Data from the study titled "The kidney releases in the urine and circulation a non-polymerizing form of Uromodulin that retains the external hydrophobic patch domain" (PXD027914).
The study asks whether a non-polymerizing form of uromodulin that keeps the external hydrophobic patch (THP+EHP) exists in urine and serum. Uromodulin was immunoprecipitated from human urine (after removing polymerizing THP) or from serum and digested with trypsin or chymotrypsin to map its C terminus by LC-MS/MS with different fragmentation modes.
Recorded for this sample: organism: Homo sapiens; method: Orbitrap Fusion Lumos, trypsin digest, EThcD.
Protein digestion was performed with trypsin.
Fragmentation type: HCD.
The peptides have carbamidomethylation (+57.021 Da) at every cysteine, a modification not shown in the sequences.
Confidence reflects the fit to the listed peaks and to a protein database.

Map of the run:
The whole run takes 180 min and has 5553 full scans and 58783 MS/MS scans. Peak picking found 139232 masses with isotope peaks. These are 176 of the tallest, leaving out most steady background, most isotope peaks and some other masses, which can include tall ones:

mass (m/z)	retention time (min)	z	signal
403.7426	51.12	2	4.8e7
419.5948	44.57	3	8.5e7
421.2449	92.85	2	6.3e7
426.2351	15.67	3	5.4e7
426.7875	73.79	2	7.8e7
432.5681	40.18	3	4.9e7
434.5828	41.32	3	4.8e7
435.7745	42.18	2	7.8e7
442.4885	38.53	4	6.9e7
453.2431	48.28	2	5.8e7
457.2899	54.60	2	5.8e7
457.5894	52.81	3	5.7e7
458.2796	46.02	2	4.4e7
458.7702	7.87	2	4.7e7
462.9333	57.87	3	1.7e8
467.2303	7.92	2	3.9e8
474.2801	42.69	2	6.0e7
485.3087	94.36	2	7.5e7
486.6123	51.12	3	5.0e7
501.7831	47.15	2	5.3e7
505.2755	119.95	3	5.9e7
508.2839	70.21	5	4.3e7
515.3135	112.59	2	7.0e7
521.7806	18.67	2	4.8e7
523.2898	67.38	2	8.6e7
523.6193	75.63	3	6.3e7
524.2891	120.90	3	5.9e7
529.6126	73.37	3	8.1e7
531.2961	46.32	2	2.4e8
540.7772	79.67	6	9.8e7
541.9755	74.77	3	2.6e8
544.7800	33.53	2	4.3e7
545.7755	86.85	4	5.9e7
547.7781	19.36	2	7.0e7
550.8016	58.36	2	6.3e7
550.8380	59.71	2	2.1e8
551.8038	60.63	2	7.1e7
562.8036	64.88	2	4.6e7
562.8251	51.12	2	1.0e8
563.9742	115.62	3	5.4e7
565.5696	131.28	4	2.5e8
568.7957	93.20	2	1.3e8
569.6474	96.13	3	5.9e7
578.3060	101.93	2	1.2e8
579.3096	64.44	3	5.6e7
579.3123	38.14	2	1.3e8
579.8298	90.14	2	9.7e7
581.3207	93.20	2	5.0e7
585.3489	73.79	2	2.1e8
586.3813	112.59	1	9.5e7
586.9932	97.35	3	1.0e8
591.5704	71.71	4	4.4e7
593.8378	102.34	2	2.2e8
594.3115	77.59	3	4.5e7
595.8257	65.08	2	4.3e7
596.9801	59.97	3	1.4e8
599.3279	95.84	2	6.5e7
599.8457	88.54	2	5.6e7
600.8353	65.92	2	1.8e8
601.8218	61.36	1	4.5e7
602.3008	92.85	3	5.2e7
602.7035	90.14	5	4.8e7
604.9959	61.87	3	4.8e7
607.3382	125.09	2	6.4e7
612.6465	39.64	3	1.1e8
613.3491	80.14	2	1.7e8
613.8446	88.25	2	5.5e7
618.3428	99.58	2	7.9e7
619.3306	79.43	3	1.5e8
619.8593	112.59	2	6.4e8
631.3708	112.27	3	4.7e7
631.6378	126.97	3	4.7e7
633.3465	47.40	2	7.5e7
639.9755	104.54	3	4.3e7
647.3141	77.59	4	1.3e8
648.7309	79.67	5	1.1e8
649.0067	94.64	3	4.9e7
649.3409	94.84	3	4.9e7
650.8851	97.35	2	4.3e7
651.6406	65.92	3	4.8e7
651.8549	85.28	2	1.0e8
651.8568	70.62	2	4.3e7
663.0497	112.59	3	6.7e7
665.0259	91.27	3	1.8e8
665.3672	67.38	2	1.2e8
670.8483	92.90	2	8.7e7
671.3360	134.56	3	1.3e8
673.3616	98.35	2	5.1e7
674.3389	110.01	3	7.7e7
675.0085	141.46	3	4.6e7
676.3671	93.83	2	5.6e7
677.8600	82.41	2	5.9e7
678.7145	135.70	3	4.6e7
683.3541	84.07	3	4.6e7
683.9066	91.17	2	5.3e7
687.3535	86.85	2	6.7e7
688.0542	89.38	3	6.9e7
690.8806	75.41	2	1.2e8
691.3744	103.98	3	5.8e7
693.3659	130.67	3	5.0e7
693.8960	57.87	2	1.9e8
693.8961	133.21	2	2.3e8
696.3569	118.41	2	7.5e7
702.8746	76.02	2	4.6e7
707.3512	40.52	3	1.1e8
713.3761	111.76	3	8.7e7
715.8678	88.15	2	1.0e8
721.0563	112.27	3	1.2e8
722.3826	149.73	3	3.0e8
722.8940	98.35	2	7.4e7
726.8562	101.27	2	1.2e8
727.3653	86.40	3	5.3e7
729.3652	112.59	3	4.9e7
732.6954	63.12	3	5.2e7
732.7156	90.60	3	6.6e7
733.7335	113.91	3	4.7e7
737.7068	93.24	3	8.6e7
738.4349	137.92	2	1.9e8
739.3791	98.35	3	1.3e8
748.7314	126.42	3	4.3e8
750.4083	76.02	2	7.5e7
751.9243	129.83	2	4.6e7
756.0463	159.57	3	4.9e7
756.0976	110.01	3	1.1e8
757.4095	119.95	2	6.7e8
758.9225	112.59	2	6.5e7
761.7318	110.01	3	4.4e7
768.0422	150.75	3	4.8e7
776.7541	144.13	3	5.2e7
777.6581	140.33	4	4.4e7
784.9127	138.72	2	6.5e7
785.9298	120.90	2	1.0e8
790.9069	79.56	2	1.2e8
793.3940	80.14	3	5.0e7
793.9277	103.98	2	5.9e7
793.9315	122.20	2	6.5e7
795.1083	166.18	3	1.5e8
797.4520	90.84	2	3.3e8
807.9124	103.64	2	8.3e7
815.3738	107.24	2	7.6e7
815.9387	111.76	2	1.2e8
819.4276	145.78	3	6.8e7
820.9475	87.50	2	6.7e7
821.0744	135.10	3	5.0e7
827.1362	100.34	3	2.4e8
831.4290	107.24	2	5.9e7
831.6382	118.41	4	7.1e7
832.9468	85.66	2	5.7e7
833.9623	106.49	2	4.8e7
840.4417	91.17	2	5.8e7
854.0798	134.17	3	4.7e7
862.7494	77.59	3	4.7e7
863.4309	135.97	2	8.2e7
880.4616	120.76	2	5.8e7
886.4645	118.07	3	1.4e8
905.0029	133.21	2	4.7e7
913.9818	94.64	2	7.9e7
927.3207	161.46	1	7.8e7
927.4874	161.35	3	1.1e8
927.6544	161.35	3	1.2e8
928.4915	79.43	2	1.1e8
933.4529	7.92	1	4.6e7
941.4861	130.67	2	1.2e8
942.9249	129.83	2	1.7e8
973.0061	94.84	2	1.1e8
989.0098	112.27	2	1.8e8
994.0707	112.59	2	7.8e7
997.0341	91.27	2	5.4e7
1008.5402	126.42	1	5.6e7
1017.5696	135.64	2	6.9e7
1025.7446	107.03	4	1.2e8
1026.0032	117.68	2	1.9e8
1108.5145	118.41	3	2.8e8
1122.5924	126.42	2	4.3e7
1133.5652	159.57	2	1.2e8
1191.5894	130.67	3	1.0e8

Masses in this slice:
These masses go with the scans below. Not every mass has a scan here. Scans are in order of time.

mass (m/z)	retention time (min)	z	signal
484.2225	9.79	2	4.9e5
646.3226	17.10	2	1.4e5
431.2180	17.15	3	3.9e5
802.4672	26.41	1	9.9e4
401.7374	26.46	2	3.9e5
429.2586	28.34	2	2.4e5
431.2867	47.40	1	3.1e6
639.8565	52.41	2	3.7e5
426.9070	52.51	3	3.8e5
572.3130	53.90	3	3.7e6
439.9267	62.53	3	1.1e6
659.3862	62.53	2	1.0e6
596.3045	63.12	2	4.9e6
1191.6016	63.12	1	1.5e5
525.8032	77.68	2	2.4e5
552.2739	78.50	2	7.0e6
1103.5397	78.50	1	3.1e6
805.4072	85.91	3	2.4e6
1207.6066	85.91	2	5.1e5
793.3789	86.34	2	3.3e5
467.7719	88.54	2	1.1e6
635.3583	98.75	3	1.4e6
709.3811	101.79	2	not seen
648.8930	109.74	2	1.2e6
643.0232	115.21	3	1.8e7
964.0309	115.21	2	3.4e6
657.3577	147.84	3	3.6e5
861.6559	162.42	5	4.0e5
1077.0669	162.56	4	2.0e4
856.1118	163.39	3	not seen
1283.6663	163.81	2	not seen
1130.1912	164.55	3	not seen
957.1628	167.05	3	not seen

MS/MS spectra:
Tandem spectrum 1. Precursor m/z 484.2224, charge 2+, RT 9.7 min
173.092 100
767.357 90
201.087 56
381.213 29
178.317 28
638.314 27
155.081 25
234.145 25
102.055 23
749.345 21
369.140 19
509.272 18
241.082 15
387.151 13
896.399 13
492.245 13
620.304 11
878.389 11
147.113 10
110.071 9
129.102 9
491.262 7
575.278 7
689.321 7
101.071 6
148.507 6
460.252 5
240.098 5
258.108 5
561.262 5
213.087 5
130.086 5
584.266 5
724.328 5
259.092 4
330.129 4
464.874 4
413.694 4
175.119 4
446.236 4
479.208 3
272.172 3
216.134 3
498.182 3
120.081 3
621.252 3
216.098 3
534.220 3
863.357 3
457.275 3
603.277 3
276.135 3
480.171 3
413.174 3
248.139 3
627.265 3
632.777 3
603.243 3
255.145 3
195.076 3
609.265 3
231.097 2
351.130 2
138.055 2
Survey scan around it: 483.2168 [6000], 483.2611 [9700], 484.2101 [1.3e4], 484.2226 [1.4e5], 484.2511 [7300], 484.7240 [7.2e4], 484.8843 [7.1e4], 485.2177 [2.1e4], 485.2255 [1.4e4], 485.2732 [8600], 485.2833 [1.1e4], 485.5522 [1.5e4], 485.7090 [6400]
Peptide: AEEEQFSK [0.99]
Peak labels:
173.092,a2
767.357,y6
201.087,b2
381.213,y3
638.314,y5
234.145,y2
102.055,E immonium
749.345,y6-H2O
369.140,internal-EEQ-H2O
509.272,y4
241.082,internal-EE-H2O
387.151,internal-EEQ
896.399,y7
492.245,y4-NH3
620.304,y5-H2O
878.389,y7-H2O
147.113,y1
129.102,y1-H2O
491.262,y4-H2O
101.071,Q immonium
240.098,internal-EQ-H2O
258.108,internal-EQ
130.086,y1-NH3
259.092,internal-EE
330.129,b3
216.134,y2-H2O
120.081,F immonium
534.220,internal-EEQF
276.135,internal-QF
248.139,internal-QF-CO
231.097,internal-EE-CO

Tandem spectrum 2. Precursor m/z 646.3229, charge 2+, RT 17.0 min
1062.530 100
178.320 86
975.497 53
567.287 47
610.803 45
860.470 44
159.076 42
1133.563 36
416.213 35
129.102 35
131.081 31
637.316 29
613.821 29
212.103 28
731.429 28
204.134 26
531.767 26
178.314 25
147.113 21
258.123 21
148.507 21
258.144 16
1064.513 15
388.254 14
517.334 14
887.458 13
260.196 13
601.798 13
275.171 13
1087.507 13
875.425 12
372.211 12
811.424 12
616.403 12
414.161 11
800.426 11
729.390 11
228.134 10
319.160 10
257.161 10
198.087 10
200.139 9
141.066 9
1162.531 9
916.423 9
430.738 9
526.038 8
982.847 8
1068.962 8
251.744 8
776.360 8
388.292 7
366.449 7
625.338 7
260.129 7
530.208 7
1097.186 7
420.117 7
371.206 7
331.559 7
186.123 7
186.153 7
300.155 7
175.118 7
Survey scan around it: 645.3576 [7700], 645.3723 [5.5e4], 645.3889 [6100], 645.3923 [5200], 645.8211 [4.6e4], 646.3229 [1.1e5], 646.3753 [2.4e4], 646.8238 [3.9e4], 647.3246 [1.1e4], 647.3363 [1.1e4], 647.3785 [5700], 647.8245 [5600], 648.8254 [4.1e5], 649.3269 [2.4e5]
Peptide: ASASDEDVEKLK [0.99]
Peak labels:
1062.530,y9
975.497,y8
567.287,y10++
610.803,y11++
860.470,y7
159.076,b2
1133.563,y10
129.102,y1-H2O
131.081,a2
637.316,p-H2O++
212.103,b3-H2O
731.429,y6
531.767,y9++
147.113,y1
258.144,internal-EK
517.334,y4
260.196,y2
601.798,y11-H2O++
616.403,y5
414.161,b5-H2O
141.066,b2-H2O
430.738,y7++
388.292,y3

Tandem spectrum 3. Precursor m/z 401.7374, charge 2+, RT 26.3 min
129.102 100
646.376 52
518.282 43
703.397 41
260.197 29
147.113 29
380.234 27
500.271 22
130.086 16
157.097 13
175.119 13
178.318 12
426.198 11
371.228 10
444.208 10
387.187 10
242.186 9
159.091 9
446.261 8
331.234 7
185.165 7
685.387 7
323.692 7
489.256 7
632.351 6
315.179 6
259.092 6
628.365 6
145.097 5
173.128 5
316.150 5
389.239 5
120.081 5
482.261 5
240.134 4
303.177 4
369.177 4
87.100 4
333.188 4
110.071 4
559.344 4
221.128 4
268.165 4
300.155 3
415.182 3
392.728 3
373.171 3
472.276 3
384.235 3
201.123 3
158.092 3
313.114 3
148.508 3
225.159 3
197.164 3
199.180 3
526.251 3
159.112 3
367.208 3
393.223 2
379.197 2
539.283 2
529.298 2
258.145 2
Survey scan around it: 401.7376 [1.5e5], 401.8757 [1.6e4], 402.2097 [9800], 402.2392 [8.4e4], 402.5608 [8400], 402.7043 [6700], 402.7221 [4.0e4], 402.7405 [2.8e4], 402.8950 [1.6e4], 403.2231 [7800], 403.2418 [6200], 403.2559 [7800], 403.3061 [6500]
Peptide: VGSIDAIK [0.99]
Peak labels:
129.102,a2
646.376,y6
703.397,y7
260.197,y2
147.113,y1
130.086,y1-NH3
157.097,b2
387.187,internal-SIDA
242.186,y2-H2O
446.261,y4
331.234,y3
685.387,y7-H2O
323.692,y6++
315.179,y6-NH3++
628.365,y6-H2O
173.128,internal-SI-CO
316.150,internal-SID
240.134,internal-GSI-H2O
559.344,y5
300.155,internal-IDA
392.728,p-H2O++
373.171,internal-GSID
201.123,internal-SI
393.223,p-NH3++
258.145,internal-GSI

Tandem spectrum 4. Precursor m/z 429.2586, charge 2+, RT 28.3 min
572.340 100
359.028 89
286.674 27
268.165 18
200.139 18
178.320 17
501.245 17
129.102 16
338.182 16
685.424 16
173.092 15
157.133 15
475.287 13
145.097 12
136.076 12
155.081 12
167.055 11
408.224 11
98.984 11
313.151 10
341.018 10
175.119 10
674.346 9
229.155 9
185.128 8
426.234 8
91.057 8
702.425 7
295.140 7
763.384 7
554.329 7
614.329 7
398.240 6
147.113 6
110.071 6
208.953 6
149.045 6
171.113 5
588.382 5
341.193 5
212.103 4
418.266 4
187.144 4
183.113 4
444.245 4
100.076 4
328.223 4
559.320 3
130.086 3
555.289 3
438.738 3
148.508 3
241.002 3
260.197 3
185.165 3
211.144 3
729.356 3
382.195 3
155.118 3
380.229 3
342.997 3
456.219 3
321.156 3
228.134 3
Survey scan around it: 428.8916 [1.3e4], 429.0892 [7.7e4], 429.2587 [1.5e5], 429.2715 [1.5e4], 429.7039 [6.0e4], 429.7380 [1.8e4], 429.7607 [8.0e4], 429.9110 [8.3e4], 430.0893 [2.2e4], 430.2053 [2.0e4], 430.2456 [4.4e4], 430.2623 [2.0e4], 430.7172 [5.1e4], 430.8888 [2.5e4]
Peptide: ATLPGGTLK [0.99]
Peak labels:
572.340,y6
286.674,y6++
268.165,b3-H2O
129.102,y1-H2O
685.424,y7
173.092,b2
475.287,y5
145.097,a2
155.081,b2-H2O
313.151,internal-PGGT
426.234,internal-PGGTL
554.329,y6-H2O
147.113,y1
212.103,internal-PGG
418.266,y4
130.086,y1-NH3
260.197,y2

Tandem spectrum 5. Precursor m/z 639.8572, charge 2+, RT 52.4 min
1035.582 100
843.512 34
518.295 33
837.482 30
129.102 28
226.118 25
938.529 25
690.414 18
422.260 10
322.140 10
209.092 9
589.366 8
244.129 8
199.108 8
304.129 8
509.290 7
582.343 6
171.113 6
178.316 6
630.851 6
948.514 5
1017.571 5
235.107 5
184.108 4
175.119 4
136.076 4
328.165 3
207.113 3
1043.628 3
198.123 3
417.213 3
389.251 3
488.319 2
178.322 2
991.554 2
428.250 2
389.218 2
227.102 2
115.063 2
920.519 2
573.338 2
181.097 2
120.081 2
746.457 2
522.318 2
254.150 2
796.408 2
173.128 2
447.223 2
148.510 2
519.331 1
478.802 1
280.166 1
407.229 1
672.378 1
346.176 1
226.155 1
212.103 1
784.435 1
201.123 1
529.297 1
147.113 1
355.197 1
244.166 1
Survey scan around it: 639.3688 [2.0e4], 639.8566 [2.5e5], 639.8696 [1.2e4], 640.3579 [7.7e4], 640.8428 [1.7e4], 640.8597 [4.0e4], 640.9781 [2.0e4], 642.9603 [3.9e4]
Peptide: DKPTFTTVTLR [0.99]
Peak labels:
1035.582,y9
518.295,y9++
837.482,y7
226.118,b2-H2O
938.529,y8
690.414,y6
589.366,y5
244.129,b2
199.108,internal-PT
509.290,y9-H2O++
582.343,y10++
171.113,internal-PT-CO
630.851,p-H2O++
1017.571,y9-H2O
175.119,y1
328.165,internal-PTF-H2O
389.251,y3
488.319,y4
227.102,b2-NH3
920.519,y8-H2O
573.338,y10-H2O++
181.097,internal-PT-H2O
120.081,F immonium
173.128,internal-TV-CO
447.223,internal-PTFT
346.176,internal-PTF
226.155,internal-KP
201.123,internal-TV

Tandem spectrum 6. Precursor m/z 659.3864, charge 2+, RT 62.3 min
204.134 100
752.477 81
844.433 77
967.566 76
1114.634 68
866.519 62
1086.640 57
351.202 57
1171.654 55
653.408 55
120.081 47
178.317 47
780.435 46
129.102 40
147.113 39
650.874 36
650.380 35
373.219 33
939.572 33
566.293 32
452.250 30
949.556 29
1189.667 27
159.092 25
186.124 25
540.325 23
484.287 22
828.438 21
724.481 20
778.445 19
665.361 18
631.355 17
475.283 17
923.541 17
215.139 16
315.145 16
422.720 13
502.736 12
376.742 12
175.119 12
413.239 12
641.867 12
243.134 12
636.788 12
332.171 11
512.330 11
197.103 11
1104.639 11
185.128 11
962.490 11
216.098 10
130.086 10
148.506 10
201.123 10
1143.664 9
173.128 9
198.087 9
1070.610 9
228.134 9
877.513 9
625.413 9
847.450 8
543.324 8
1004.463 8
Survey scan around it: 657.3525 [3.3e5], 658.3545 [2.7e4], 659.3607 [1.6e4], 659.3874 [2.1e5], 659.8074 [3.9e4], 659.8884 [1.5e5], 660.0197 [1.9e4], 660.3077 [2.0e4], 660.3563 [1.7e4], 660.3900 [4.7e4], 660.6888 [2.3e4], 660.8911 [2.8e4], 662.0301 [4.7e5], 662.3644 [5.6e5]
Peptide: GRLNVLVNTFGK [0.99]
Peak labels:
204.134,y2
752.477,b7
967.566,b9
1114.634,b10
866.519,b8
1086.640,a10
351.202,y3
1171.654,b11
653.408,b6
120.081,F immonium
129.102,y1-H2O
147.113,y1
650.874,p-NH3++
650.380,p-H2O++
939.572,a9
566.293,y5
452.250,y4
949.556,b9-H2O
186.124,y2-H2O
540.325,b5
484.287,b9++
724.481,a7
778.445,y7
665.361,y6
475.283,b9-H2O++
376.742,b7++
512.330,a5
197.103,b2-NH3
1104.639,y10
216.098,internal-NT
130.086,y1-NH3
1143.664,a11
198.087,internal-NT-H2O
228.134,internal-LN
877.513,y8
625.413,a6

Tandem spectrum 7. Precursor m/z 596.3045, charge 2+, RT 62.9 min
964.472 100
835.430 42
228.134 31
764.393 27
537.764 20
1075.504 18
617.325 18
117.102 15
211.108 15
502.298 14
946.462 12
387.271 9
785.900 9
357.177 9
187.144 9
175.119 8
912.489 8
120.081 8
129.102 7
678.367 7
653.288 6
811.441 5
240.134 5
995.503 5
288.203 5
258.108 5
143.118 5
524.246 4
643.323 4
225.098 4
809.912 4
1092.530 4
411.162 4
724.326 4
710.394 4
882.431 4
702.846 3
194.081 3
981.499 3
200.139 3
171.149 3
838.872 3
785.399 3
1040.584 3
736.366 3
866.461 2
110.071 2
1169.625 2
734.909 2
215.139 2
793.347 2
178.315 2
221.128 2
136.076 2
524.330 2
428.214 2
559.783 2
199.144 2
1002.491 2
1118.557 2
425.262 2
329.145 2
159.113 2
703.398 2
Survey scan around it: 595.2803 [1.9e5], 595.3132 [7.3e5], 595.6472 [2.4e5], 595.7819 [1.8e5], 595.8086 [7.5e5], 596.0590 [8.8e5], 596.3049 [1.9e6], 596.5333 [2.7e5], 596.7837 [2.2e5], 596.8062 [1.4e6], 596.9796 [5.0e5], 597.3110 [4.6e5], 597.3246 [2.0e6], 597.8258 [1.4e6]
Peptide: VQEAFDDVIR [0.99]
Peak labels:
964.472,y8
835.430,y7
228.134,b2
764.393,y6
537.764,y9-H2O++
1075.504,y9-NH3
617.325,y5
211.108,b2-NH3
502.298,y4
946.462,y8-H2O
387.271,y3
357.177,b3
175.119,y1
120.081,F immonium
288.203,y2
258.108,internal-QE
1092.530,y9
200.139,a2
428.214,b4
329.145,internal-QEA

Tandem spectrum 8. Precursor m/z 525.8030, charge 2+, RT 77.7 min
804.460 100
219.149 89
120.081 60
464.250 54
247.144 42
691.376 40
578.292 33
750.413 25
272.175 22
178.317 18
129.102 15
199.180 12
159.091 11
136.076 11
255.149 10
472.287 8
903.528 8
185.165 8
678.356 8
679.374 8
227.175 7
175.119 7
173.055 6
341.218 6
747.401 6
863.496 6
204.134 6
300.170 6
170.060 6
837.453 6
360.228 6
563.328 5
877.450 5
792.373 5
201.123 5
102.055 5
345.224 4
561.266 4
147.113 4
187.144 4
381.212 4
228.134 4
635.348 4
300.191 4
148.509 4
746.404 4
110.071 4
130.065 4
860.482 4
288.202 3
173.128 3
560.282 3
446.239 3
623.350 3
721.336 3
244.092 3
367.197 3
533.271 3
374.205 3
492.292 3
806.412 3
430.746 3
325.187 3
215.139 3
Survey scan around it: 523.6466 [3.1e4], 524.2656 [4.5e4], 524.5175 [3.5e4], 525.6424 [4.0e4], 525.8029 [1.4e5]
Peptide: FVILNPYGK [0.50] or FVIINPYGK [0.50]
Peak labels under the best match:
804.460,y7
219.149,a2
120.081,F immonium
464.250,y4
247.144,b2
691.376,y6
578.292,y5
129.102,y1-H2O
199.180,internal-IL-CO
136.076,Y immonium
903.528,y8
227.175,internal-IL
341.218,internal-ILN
204.134,y2
360.228,b3
561.266,y5-NH3
147.113,y1
228.134,internal-LN
446.239,y4-H2O
367.197,y3
325.187,internal-LNP

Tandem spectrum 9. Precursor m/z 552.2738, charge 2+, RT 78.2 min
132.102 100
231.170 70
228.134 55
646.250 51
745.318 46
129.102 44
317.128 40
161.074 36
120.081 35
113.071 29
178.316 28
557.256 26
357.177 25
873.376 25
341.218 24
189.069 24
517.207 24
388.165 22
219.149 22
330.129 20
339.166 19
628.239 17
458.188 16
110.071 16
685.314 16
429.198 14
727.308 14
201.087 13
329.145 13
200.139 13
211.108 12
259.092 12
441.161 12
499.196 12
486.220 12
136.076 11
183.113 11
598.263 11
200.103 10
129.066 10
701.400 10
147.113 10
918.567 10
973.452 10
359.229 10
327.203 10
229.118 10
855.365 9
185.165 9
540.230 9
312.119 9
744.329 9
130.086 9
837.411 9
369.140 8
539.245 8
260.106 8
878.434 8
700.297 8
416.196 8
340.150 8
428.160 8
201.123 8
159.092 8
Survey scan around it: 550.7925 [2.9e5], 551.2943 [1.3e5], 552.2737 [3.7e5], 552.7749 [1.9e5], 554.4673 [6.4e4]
Peptide: GMQAEEVQVI [0.99]
Peak labels:
132.102,y1
231.170,y2
228.134,internal-VQ
646.250,b6
745.318,b7
317.128,b3
161.074,a2
357.177,internal-EVQ
873.376,b8
341.218,y3-H2O
189.069,b2
517.207,b5
388.165,b4
330.129,internal-AEE
339.166,internal-EVQ-H2O
628.239,b6-H2O
458.188,internal-QAEE
429.198,internal-AEEV
727.308,b7-H2O
201.087,internal-AE
329.145,internal-QAE
200.139,internal-VQ-CO
211.108,internal-EV-H2O
259.092,internal-EE
499.196,b5-H2O
486.220,internal-EEVQ
200.103,internal-QA
359.229,y3
327.203,internal-VQV
229.118,internal-EV
855.365,b8-H2O
312.119,internal-AEE-H2O
260.106,internal-MQ
201.123,internal-EV-CO

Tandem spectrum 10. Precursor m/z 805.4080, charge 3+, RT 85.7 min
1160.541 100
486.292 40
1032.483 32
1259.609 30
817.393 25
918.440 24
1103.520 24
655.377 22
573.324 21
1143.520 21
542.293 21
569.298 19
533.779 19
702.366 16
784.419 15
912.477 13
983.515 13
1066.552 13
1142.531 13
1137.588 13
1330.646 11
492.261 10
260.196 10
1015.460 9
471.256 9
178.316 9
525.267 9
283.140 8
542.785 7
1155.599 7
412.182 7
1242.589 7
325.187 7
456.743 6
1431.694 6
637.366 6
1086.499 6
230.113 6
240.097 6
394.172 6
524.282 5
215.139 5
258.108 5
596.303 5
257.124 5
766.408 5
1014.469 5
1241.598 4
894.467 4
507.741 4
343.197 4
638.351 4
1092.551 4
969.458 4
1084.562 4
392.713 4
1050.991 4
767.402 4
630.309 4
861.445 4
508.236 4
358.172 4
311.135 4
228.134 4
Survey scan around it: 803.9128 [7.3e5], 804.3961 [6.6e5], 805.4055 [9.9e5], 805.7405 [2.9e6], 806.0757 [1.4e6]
Peptide: LTQQALEQATAVGANTDESPELK [0.99]
Peak labels:
1160.541,y11
486.292,y4
1032.483,y9
1259.609,y12
817.393,y7
918.440,y8
1103.520,y10
655.377,b6
573.324,y5
1143.520,y11-NH3
542.293,b5
702.366,y6
784.419,b7
912.477,b8
983.515,b9
1066.552,b10-H2O
1142.531,y11-H2O
1137.588,b11-H2O
1330.646,y13
260.196,y2
1015.460,y9-NH3
471.256,b4
525.267,b5-NH3
1155.599,b11
1242.589,y12-NH3
325.187,b3-H2O
1431.694,y14
637.366,b6-H2O
1086.499,y10-NH3
230.113,internal-TQ
240.097,internal-EQ-H2O
524.282,b5-H2O
215.139,b2
258.108,internal-EQ
257.124,internal-QQ
766.408,b7-H2O
1014.469,y9-H2O
1241.598,y12-H2O
894.467,b8-H2O
507.741,y9-H2O++
343.197,b3
638.351,b6-NH3
1084.562,b10
630.309,y12++
508.236,y9-NH3++
358.172,internal-TQQ
228.134,internal-AVG

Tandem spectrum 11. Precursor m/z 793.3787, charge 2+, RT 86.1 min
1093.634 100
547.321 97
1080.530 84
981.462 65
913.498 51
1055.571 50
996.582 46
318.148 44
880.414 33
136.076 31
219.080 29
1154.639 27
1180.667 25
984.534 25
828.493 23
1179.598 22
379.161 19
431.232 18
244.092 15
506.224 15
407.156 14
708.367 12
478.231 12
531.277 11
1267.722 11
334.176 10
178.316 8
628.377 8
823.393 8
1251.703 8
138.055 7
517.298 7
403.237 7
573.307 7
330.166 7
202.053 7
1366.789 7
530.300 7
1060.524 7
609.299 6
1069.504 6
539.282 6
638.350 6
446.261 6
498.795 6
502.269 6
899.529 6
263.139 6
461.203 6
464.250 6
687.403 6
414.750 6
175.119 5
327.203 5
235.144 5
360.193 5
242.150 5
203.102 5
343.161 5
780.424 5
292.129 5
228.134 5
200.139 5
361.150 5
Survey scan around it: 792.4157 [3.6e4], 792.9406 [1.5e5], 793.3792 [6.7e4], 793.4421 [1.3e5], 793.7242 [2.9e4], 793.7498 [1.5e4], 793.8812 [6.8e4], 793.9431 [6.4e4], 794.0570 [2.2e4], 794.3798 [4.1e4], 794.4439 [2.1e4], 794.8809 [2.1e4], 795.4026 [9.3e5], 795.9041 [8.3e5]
Peptide: GADYVVTGDVTEFGR [0.99]
Peak labels:
1080.530,y10
981.462,y9
880.414,y8
136.076,Y immonium
1179.598,y11
379.161,a4
244.092,b3
506.224,b5
407.156,b4
708.367,y6
478.231,a5
823.393,y7
330.166,internal-VTE
609.299,y5
175.119,y1

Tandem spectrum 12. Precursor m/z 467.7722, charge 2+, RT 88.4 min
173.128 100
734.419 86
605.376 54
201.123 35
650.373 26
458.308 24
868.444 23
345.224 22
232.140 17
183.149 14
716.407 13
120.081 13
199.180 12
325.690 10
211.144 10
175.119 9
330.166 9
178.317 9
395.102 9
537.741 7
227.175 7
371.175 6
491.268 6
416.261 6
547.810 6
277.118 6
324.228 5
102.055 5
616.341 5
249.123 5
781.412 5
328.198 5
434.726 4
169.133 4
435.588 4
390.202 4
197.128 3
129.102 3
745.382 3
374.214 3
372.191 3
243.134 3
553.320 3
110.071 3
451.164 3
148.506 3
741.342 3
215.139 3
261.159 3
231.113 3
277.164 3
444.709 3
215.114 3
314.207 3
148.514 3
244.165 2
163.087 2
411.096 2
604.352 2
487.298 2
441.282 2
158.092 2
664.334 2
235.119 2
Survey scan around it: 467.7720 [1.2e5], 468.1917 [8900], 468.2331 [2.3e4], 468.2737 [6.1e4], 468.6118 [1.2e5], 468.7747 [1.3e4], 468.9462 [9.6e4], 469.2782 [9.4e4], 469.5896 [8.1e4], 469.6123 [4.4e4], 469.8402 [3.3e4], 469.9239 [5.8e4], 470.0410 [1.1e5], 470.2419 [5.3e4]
Peptide: SLEFLIGR [0.99]
Peak labels:
173.128,a2
734.419,y6
605.376,y5
201.123,b2
458.308,y4
345.224,y3
232.140,y2
716.407,y6-H2O
120.081,F immonium
199.180,internal-LI-CO
175.119,y1
330.166,b3
227.175,internal-LI
277.118,internal-EF
102.055,E immonium
249.123,internal-EF-CO
328.198,y3-NH3
390.202,internal-LEF
372.191,internal-LEF-H2O
243.134,internal-LE
215.139,internal-LE-CO
261.159,internal-FL
215.114,y2-NH3
441.282,y4-NH3
158.092,y1-NH3

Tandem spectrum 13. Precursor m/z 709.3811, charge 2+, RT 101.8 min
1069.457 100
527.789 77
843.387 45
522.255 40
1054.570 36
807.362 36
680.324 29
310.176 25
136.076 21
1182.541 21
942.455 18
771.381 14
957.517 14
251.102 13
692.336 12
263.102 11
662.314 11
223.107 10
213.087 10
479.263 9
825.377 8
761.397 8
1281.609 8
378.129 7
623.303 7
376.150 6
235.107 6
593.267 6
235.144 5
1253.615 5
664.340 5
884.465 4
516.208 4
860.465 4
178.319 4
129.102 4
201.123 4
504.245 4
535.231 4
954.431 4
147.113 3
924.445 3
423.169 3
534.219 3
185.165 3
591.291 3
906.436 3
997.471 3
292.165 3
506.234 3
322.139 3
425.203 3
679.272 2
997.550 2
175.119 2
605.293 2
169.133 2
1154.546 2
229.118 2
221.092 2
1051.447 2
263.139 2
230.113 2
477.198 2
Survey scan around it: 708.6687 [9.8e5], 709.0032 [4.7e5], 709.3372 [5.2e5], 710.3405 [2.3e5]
Peptide: SYIPPVGIGEVMR [0.45] or SYIPPVGLGEVMR [0.45]
Peak labels under the best match:
527.789,y10++
1054.570,y10
136.076,Y immonium
957.517,y9
251.102,b2
223.107,a2
479.263,y9++
761.397,y7
860.465,y8
591.291,y5
175.119,y1
Further peaks fit a co-eluting peptide: YMQILPPELCR (2+, m/z 710.36): b3 423.169, y6 771.381, y7 884.465, y8 997.550

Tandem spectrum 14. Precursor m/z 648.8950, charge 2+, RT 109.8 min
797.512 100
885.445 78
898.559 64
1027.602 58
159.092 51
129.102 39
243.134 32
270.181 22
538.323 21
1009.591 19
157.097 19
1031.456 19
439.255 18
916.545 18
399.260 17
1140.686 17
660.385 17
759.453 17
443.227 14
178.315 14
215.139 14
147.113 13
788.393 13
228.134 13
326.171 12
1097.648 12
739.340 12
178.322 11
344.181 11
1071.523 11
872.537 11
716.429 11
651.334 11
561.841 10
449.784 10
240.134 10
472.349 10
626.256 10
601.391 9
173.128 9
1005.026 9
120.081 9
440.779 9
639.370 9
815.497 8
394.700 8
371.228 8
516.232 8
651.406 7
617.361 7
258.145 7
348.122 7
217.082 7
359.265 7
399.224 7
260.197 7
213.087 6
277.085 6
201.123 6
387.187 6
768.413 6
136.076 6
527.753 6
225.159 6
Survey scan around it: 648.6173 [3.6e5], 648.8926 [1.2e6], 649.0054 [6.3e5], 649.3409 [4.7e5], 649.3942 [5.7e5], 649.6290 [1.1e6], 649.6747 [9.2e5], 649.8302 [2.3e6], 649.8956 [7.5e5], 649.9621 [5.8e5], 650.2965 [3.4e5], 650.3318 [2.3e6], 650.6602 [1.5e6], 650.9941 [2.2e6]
Peptide: GVIETPVELVLK [0.50] or GVIETPVELVIK [0.50]
Peak labels under the best match:
797.512,y7
898.559,y8
1027.602,y9
129.102,a2
243.134,internal-IE
270.181,b3
538.323,internal-PVELV
1009.591,y9-H2O
157.097,b2
439.255,internal-PVEL
399.260,y7++
1140.686,y10
215.139,internal-IE-CO
147.113,y1
326.171,internal-PVE
344.181,internal-IET
561.841,y10-H2O++
449.784,y8++
472.349,y4
601.391,y5
440.779,y8-H2O++
371.228,a4
651.406,internal-PVELVL
359.265,y3
399.224,b4
260.197,y2

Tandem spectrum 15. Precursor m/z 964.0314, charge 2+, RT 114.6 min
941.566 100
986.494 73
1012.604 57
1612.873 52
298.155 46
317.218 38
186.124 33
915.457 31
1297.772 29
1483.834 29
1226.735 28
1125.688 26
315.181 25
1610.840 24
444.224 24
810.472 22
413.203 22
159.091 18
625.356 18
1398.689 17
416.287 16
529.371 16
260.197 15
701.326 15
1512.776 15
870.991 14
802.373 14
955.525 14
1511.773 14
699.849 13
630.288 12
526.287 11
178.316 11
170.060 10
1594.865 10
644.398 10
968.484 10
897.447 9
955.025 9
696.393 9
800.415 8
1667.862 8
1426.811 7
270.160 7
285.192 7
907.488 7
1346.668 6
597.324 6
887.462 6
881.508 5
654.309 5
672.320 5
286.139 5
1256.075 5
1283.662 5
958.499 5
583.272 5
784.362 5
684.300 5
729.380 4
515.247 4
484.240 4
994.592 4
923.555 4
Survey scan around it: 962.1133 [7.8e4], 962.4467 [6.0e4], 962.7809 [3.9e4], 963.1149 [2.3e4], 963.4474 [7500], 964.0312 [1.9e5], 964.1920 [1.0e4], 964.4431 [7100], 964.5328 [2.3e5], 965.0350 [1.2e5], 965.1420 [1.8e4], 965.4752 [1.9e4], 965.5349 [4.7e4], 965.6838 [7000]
Peptide: WKEGEATLAPSLDLVGKI [0.99]
Peak labels:
941.566,y9
986.494,b9
1012.604,y10
1612.873,y16
298.155,b2-NH3
317.218,y3
186.124,internal-GK
915.457,b8
1297.772,y13
1483.834,y15
1226.735,y12
1125.688,y11
315.181,b2
1610.840,b15
444.224,b3
413.203,internal-PSLD
159.091,W immonium
625.356,internal-PSLDLV
1398.689,b13
416.287,y4
529.371,y5
260.197,y2
701.326,b6
1512.776,b14 13C
870.991,y17++
802.373,b7
955.525,p-NH3++
1511.773,b14
699.849,b13++
630.288,b5
526.287,internal-PSLDL
1594.865,y16-H2O
644.398,y6
968.484,b9-H2O
897.447,b8-H2O
955.025,p-H2O++
1667.862,b16
1426.811,y14
285.192,internal-VGK
887.462,a8
1283.662,b12
958.499,a9
784.362,b7-H2O
684.300,b6-NH3
994.592,y10-H2O
923.555,y9-H2O

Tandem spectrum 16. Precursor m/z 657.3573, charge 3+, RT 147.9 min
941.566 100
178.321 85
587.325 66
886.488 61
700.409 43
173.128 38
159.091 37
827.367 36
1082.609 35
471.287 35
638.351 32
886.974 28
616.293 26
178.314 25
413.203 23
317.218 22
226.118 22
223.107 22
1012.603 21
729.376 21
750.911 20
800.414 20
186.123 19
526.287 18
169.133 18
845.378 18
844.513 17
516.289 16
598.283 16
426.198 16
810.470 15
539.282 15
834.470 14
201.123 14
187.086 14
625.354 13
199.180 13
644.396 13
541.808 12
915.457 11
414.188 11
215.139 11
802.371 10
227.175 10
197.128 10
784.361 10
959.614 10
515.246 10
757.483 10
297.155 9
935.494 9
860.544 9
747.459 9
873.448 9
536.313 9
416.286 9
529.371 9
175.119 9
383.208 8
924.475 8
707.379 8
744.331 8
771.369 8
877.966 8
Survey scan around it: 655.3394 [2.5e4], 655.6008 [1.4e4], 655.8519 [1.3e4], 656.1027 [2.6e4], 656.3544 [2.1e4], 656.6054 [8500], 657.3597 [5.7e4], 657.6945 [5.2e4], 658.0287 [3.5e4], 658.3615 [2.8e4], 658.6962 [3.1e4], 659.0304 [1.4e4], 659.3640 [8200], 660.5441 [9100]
Against scan 15, this peptide measures about 43.00 Da heavier. Recurring here: that scan's y3, y4, y5, y6, y9 and y10. Moved by the same mass: that scan's b6 to 744.331, b7 to 845.378.
Peptide: [+43.0058]-WKEGEATLAPSLDLVGKI [0.90]
Peak labels:
941.566,y9
159.091,W immonium
827.367,b7-H2O
471.287,y9++
413.203,internal-PSLD
317.218,y3
1012.603,y10
526.287,internal-PSLDL
845.378,b7
844.513,y8
625.354,internal-PSLDLV
644.396,y6
414.188,b7-H2O++
757.483,y7
416.286,y4
529.371,y5
744.331,b6

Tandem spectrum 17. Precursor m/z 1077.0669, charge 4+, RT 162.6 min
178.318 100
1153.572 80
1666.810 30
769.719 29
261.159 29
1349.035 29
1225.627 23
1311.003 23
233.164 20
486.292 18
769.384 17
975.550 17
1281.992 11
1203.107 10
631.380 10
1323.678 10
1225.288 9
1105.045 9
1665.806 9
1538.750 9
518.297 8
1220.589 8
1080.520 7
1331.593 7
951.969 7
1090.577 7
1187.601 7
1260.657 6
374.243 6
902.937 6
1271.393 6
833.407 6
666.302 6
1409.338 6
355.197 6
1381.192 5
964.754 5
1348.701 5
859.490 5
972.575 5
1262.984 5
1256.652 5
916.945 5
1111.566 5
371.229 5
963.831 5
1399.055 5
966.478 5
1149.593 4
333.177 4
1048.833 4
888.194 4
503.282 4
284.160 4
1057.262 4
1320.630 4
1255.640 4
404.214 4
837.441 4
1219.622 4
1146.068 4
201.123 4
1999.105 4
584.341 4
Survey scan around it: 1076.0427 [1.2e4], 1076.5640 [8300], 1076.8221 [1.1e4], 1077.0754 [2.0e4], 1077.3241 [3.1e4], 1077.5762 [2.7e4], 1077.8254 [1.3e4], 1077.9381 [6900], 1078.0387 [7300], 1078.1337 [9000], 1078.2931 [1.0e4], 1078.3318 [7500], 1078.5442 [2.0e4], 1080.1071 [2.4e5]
Peptide: IFISGLLDITDNLKDGALVPPANVVRHDDDDPYLVVAADK selected as M+1 [0.90] or IFISGLLDITDN[+0.9840]LKDGALVPPANVVRHDDDDPYLVVAADK [0.05]
Peak labels under the best match:
1153.572,y21++
769.719,y21+++ 13C
261.159,b2
1349.035,y38+++ 13C
1225.627,y34+++ 13C
1311.003,y37+++
233.164,a2
769.384,y21+++
975.550,y9
1281.992,y36+++
1203.107,y22++
631.380,b6
1323.678,y25++
1225.288,y34+++
1105.045,y20++
518.297,b5
1090.577,y10
1187.601,y33+++
374.243,b3
1381.192,y26++
1348.701,y38+++
859.490,b8
972.575,b9
1262.984,y35+++
1111.566,y31+++
371.229,internal-ISGL
963.831,y27+++
333.177,y3
503.282,y5
1320.630,y12
404.214,y4
201.123,internal-IS
1999.105,b19
584.341,y6-H2O

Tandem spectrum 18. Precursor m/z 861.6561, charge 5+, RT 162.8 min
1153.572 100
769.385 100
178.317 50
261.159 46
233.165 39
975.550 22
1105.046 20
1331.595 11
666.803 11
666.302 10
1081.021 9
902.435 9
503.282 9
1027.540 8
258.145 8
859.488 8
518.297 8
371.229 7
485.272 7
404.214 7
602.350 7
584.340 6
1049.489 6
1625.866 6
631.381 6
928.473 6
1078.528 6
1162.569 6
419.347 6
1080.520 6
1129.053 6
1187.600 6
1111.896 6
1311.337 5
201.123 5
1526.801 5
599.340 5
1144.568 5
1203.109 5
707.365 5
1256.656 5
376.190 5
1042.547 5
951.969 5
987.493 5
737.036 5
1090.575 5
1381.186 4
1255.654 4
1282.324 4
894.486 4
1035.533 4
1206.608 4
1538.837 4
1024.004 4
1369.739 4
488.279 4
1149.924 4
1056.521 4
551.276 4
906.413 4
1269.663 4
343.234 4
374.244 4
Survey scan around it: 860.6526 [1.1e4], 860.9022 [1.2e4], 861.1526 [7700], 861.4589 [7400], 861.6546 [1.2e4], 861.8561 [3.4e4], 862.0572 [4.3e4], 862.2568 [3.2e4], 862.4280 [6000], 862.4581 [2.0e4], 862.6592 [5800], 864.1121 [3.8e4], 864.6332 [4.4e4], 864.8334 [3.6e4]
Peptide: IFISGLLDITDNLKDGALVPPANVVRHDDDDPYLVVAADK [0.90]
Peak labels:
1153.572,y21++
769.385,y21+++
261.159,b2
233.165,a2
975.550,y9
1105.046,y20++
503.282,y5
258.145,internal-ISG
859.488,b8
518.297,b5
371.229,internal-ISGL
485.272,y5-H2O
404.214,y4
602.350,y6
584.340,y6-H2O
631.381,b6
1187.600,y33+++
201.123,internal-IS
1144.568,y21-H2O++
1203.109,y22++
737.036,y20+++
1090.575,y10
1381.186,y26++
488.279,y9++
1056.521,y19++
374.244,b3

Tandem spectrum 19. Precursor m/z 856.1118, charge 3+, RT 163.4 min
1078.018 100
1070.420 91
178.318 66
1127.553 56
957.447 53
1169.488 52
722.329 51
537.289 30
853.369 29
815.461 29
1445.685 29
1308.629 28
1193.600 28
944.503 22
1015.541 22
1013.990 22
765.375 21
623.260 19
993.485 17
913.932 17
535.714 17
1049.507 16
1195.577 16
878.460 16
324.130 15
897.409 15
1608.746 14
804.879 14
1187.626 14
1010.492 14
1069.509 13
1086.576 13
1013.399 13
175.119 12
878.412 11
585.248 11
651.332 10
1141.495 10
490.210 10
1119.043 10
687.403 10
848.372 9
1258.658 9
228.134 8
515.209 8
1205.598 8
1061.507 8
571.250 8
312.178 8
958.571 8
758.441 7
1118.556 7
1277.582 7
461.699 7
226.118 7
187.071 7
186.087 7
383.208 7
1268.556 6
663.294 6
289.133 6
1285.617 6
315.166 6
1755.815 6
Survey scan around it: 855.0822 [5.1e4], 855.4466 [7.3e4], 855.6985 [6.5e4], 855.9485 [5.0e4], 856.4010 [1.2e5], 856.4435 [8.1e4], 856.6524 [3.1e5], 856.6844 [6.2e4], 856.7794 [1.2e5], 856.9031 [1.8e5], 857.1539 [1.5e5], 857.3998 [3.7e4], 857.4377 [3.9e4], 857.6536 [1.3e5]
Peptide: EAGEQPWVIGQIATAAEGAAQVELK [0.99]
Peak labels:
815.461,y8
944.503,y9
1015.541,y10
1049.507,b10-H2O
1195.577,b11
897.409,b8
1187.626,y12
1010.492,b9
1086.576,y11
687.403,y6
1258.658,y13
515.209,b5
758.441,y7
Further peaks fit a co-eluting peptide: DAHPMAVMCGVVGALSAFYHDSLDINNPQHR (4+, m/z 856.40): y1 175.119, b2 187.071, y2 312.178, b3 324.130, y4 537.289, b6 623.260, y5 651.332, b7 722.329, y6 765.375, b8 853.369, y7 878.460, y8 993.485, b9 1013.399, b10 1070.420, b11 1169.488, y10 1193.600, b12 1268.556, y11 1308.629, y12 1445.685, y13 1608.746, y14 1755.815

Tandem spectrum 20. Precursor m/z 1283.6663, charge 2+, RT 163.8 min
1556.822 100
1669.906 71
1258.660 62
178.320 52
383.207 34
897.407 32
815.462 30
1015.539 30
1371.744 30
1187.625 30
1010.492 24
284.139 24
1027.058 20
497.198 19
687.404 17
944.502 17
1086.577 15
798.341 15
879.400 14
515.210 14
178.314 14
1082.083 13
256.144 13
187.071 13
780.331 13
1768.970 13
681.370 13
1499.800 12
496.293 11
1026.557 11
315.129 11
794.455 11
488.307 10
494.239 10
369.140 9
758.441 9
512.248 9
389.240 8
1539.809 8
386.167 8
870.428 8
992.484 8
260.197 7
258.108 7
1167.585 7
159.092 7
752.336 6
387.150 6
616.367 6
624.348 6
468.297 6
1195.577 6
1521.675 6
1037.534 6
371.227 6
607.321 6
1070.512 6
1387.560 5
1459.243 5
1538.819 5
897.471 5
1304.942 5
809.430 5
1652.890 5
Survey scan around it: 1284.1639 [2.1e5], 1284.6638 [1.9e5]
Same neutral mass as scan 19, at another charge and at about the same time. The peaks in common include that scan's y6, y7, y8, y9, y10, y11, y12 and y13.
Peptide: EAGEQPWVIGQIATAAEGAAQVELK [0.99]
Peak labels:
1556.822,y16
1669.906,y17
1258.660,y13
383.207,internal-PWV
897.407,b8
815.462,y8
1015.539,y10
1371.744,y14
1187.625,y12
1010.492,b9
284.139,internal-PW
1027.058,y20++ 13C
497.198,b5-H2O
687.404,y6
944.502,y9
1086.577,y11
798.341,b7
879.400,b8-H2O
515.210,b5
1082.083,y21-NH3++
256.144,internal-PW-CO
187.071,internal-GE
780.331,b7-H2O
1768.970,y18
681.370,internal-PWVIGQ
1499.800,y15
496.293,internal-PWVI
1026.557,y20++
315.129,internal-GEQ
488.307,y4
369.140,b4-H2O
758.441,y7
389.240,y3
1539.809,y16-NH3
386.167,internal-AGEQ
992.484,b9-H2O
260.197,y2
258.108,b3
159.092,W immonium
387.150,b4
616.367,y5
1195.577,b11
371.227,y3-H2O
1538.819,y16-H2O
1652.890,y17-NH3

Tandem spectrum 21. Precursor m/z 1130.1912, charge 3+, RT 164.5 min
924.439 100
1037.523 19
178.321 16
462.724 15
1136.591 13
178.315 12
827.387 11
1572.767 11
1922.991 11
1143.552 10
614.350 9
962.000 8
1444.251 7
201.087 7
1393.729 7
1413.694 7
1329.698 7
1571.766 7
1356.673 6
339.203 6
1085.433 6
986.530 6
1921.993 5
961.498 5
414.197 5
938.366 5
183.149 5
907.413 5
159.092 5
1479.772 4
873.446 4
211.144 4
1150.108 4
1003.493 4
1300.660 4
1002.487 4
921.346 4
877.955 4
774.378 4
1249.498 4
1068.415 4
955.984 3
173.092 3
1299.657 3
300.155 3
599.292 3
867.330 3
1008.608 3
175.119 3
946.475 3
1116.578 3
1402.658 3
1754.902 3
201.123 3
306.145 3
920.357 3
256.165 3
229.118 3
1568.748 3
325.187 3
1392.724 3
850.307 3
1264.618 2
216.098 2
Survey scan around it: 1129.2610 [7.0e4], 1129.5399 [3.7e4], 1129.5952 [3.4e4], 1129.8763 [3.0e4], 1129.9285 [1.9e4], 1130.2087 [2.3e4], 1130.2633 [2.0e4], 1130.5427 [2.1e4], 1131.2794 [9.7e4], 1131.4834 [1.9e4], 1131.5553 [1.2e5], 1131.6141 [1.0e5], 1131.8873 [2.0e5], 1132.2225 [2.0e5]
Peptide: TNQCEYAAFYVEPIQ[+0.9840]GTGGYVIPPMNFYR selected as M+2 [0.85]
Peak labels:
924.439,y7
1037.523,y8
462.724,y7++
1136.591,y9
827.387,y6
1572.767,y14 13C
1413.694,y12
1571.766,y14
1356.673,y11
1085.433,b9
414.197,y6++
938.366,b8
183.149,internal-PI-CO
907.413,y7-NH3
211.144,internal-PI
1300.660,y10 13C
921.346,b8-NH3
1068.415,b9-NH3
955.984,y17++
1299.657,y10
300.155,internal-IQ[+0.9840]G
599.292,y4
867.330,b7
175.119,y1
201.123,internal-VE-CO
306.145,internal-YAA
920.357,b8-H2O
229.118,internal-VE
850.307,b7-NH3
216.098,b2

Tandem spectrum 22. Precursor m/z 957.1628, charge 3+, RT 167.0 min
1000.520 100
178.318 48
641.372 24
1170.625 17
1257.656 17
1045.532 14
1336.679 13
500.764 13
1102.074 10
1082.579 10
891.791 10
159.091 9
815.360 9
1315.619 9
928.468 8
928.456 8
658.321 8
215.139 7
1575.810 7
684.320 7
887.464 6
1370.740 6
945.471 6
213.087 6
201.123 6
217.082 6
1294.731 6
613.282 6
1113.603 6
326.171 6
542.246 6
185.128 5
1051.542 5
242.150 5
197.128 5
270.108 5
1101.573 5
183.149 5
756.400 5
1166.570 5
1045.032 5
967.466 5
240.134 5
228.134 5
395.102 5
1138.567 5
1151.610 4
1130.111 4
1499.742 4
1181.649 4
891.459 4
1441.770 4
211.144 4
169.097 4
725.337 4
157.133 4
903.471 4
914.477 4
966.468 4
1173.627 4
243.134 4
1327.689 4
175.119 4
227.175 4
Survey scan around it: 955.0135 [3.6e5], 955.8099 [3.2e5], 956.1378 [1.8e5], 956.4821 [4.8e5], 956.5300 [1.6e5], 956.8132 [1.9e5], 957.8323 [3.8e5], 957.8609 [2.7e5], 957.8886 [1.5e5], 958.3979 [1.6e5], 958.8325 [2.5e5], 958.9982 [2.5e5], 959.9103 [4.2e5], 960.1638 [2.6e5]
Peptide: TDPDIAAMIGTSAALAISGIPFDGPIGAAR [0.99]
Peak labels:
1000.520,y10
641.372,y7
1170.625,y12
1257.656,y13
500.764,y10++
815.360,b8
1315.619,b14
684.320,b7
1370.740,y14
213.087,internal-DP
201.123,internal-IS
217.082,b2
613.282,b6
1113.603,y11
326.171,internal-PDI
542.246,b5
185.128,internal-IA
242.150,internal-IGA
270.108,internal-DGP
183.149,internal-IP-CO
756.400,y8
1499.742,b16
1441.770,y15
211.144,internal-IP
157.133,internal-IA-CO
903.471,y9
175.119,y1

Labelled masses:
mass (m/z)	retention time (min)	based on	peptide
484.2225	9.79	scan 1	AEEEQFSK
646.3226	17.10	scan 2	ASASDEDVEKLK
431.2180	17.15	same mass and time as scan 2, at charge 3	ASASDEDVEKLK
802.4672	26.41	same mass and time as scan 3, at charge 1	VGSIDAIK
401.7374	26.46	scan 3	VGSIDAIK
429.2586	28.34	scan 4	ATLPGGTLK
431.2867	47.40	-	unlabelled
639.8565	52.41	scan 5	DKPTFTTVTLR
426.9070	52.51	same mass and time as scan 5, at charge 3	DKPTFTTVTLR
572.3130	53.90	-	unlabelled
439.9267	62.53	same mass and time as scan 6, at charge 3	GRLNVLVNTFGK
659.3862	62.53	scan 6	GRLNVLVNTFGK
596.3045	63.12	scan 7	VQEAFDDVIR
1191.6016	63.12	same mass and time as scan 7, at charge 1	VQEAFDDVIR
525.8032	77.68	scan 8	FVILNPYGK (I or L uncertain)
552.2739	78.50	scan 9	GMQAEEVQVI
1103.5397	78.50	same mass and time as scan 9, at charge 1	GMQAEEVQVI
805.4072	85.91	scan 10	LTQQALEQATAVGANTDESPELK
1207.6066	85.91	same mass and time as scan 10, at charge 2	LTQQALEQATAVGANTDESPELK
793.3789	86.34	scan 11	GADYVVTGDVTEFGR
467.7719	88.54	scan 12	SLEFLIGR
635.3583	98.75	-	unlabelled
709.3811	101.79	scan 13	SYIPPVGIGEVMR (I or L uncertain)
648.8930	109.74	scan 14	GVIETPVELVLK (I or L uncertain)
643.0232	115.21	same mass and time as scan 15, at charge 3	WKEGEATLAPSLDLVGKI
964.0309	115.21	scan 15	WKEGEATLAPSLDLVGKI
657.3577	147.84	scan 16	[+43.0058]-WKEGEATLAPSLDLVGKI
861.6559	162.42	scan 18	IFISGLLDITDNLKDGALVPPANVVRHDDDDPYLVVAADK
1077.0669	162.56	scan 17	IFISGLLDITDNLKDGALVPPANVVRHDDDDPYLVVAADK selected as M+1
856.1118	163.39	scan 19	EAGEQPWVIGQIATAAEGAAQVELK
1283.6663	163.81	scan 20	EAGEQPWVIGQIATAAEGAAQVELK
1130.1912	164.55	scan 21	TNQCEYAAFYVEPIQ[+0.9840]GTGGYVIPPMNFYR selected as M+2
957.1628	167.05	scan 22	TDPDIAAMIGTSAALAISGIPFDGPIGAAR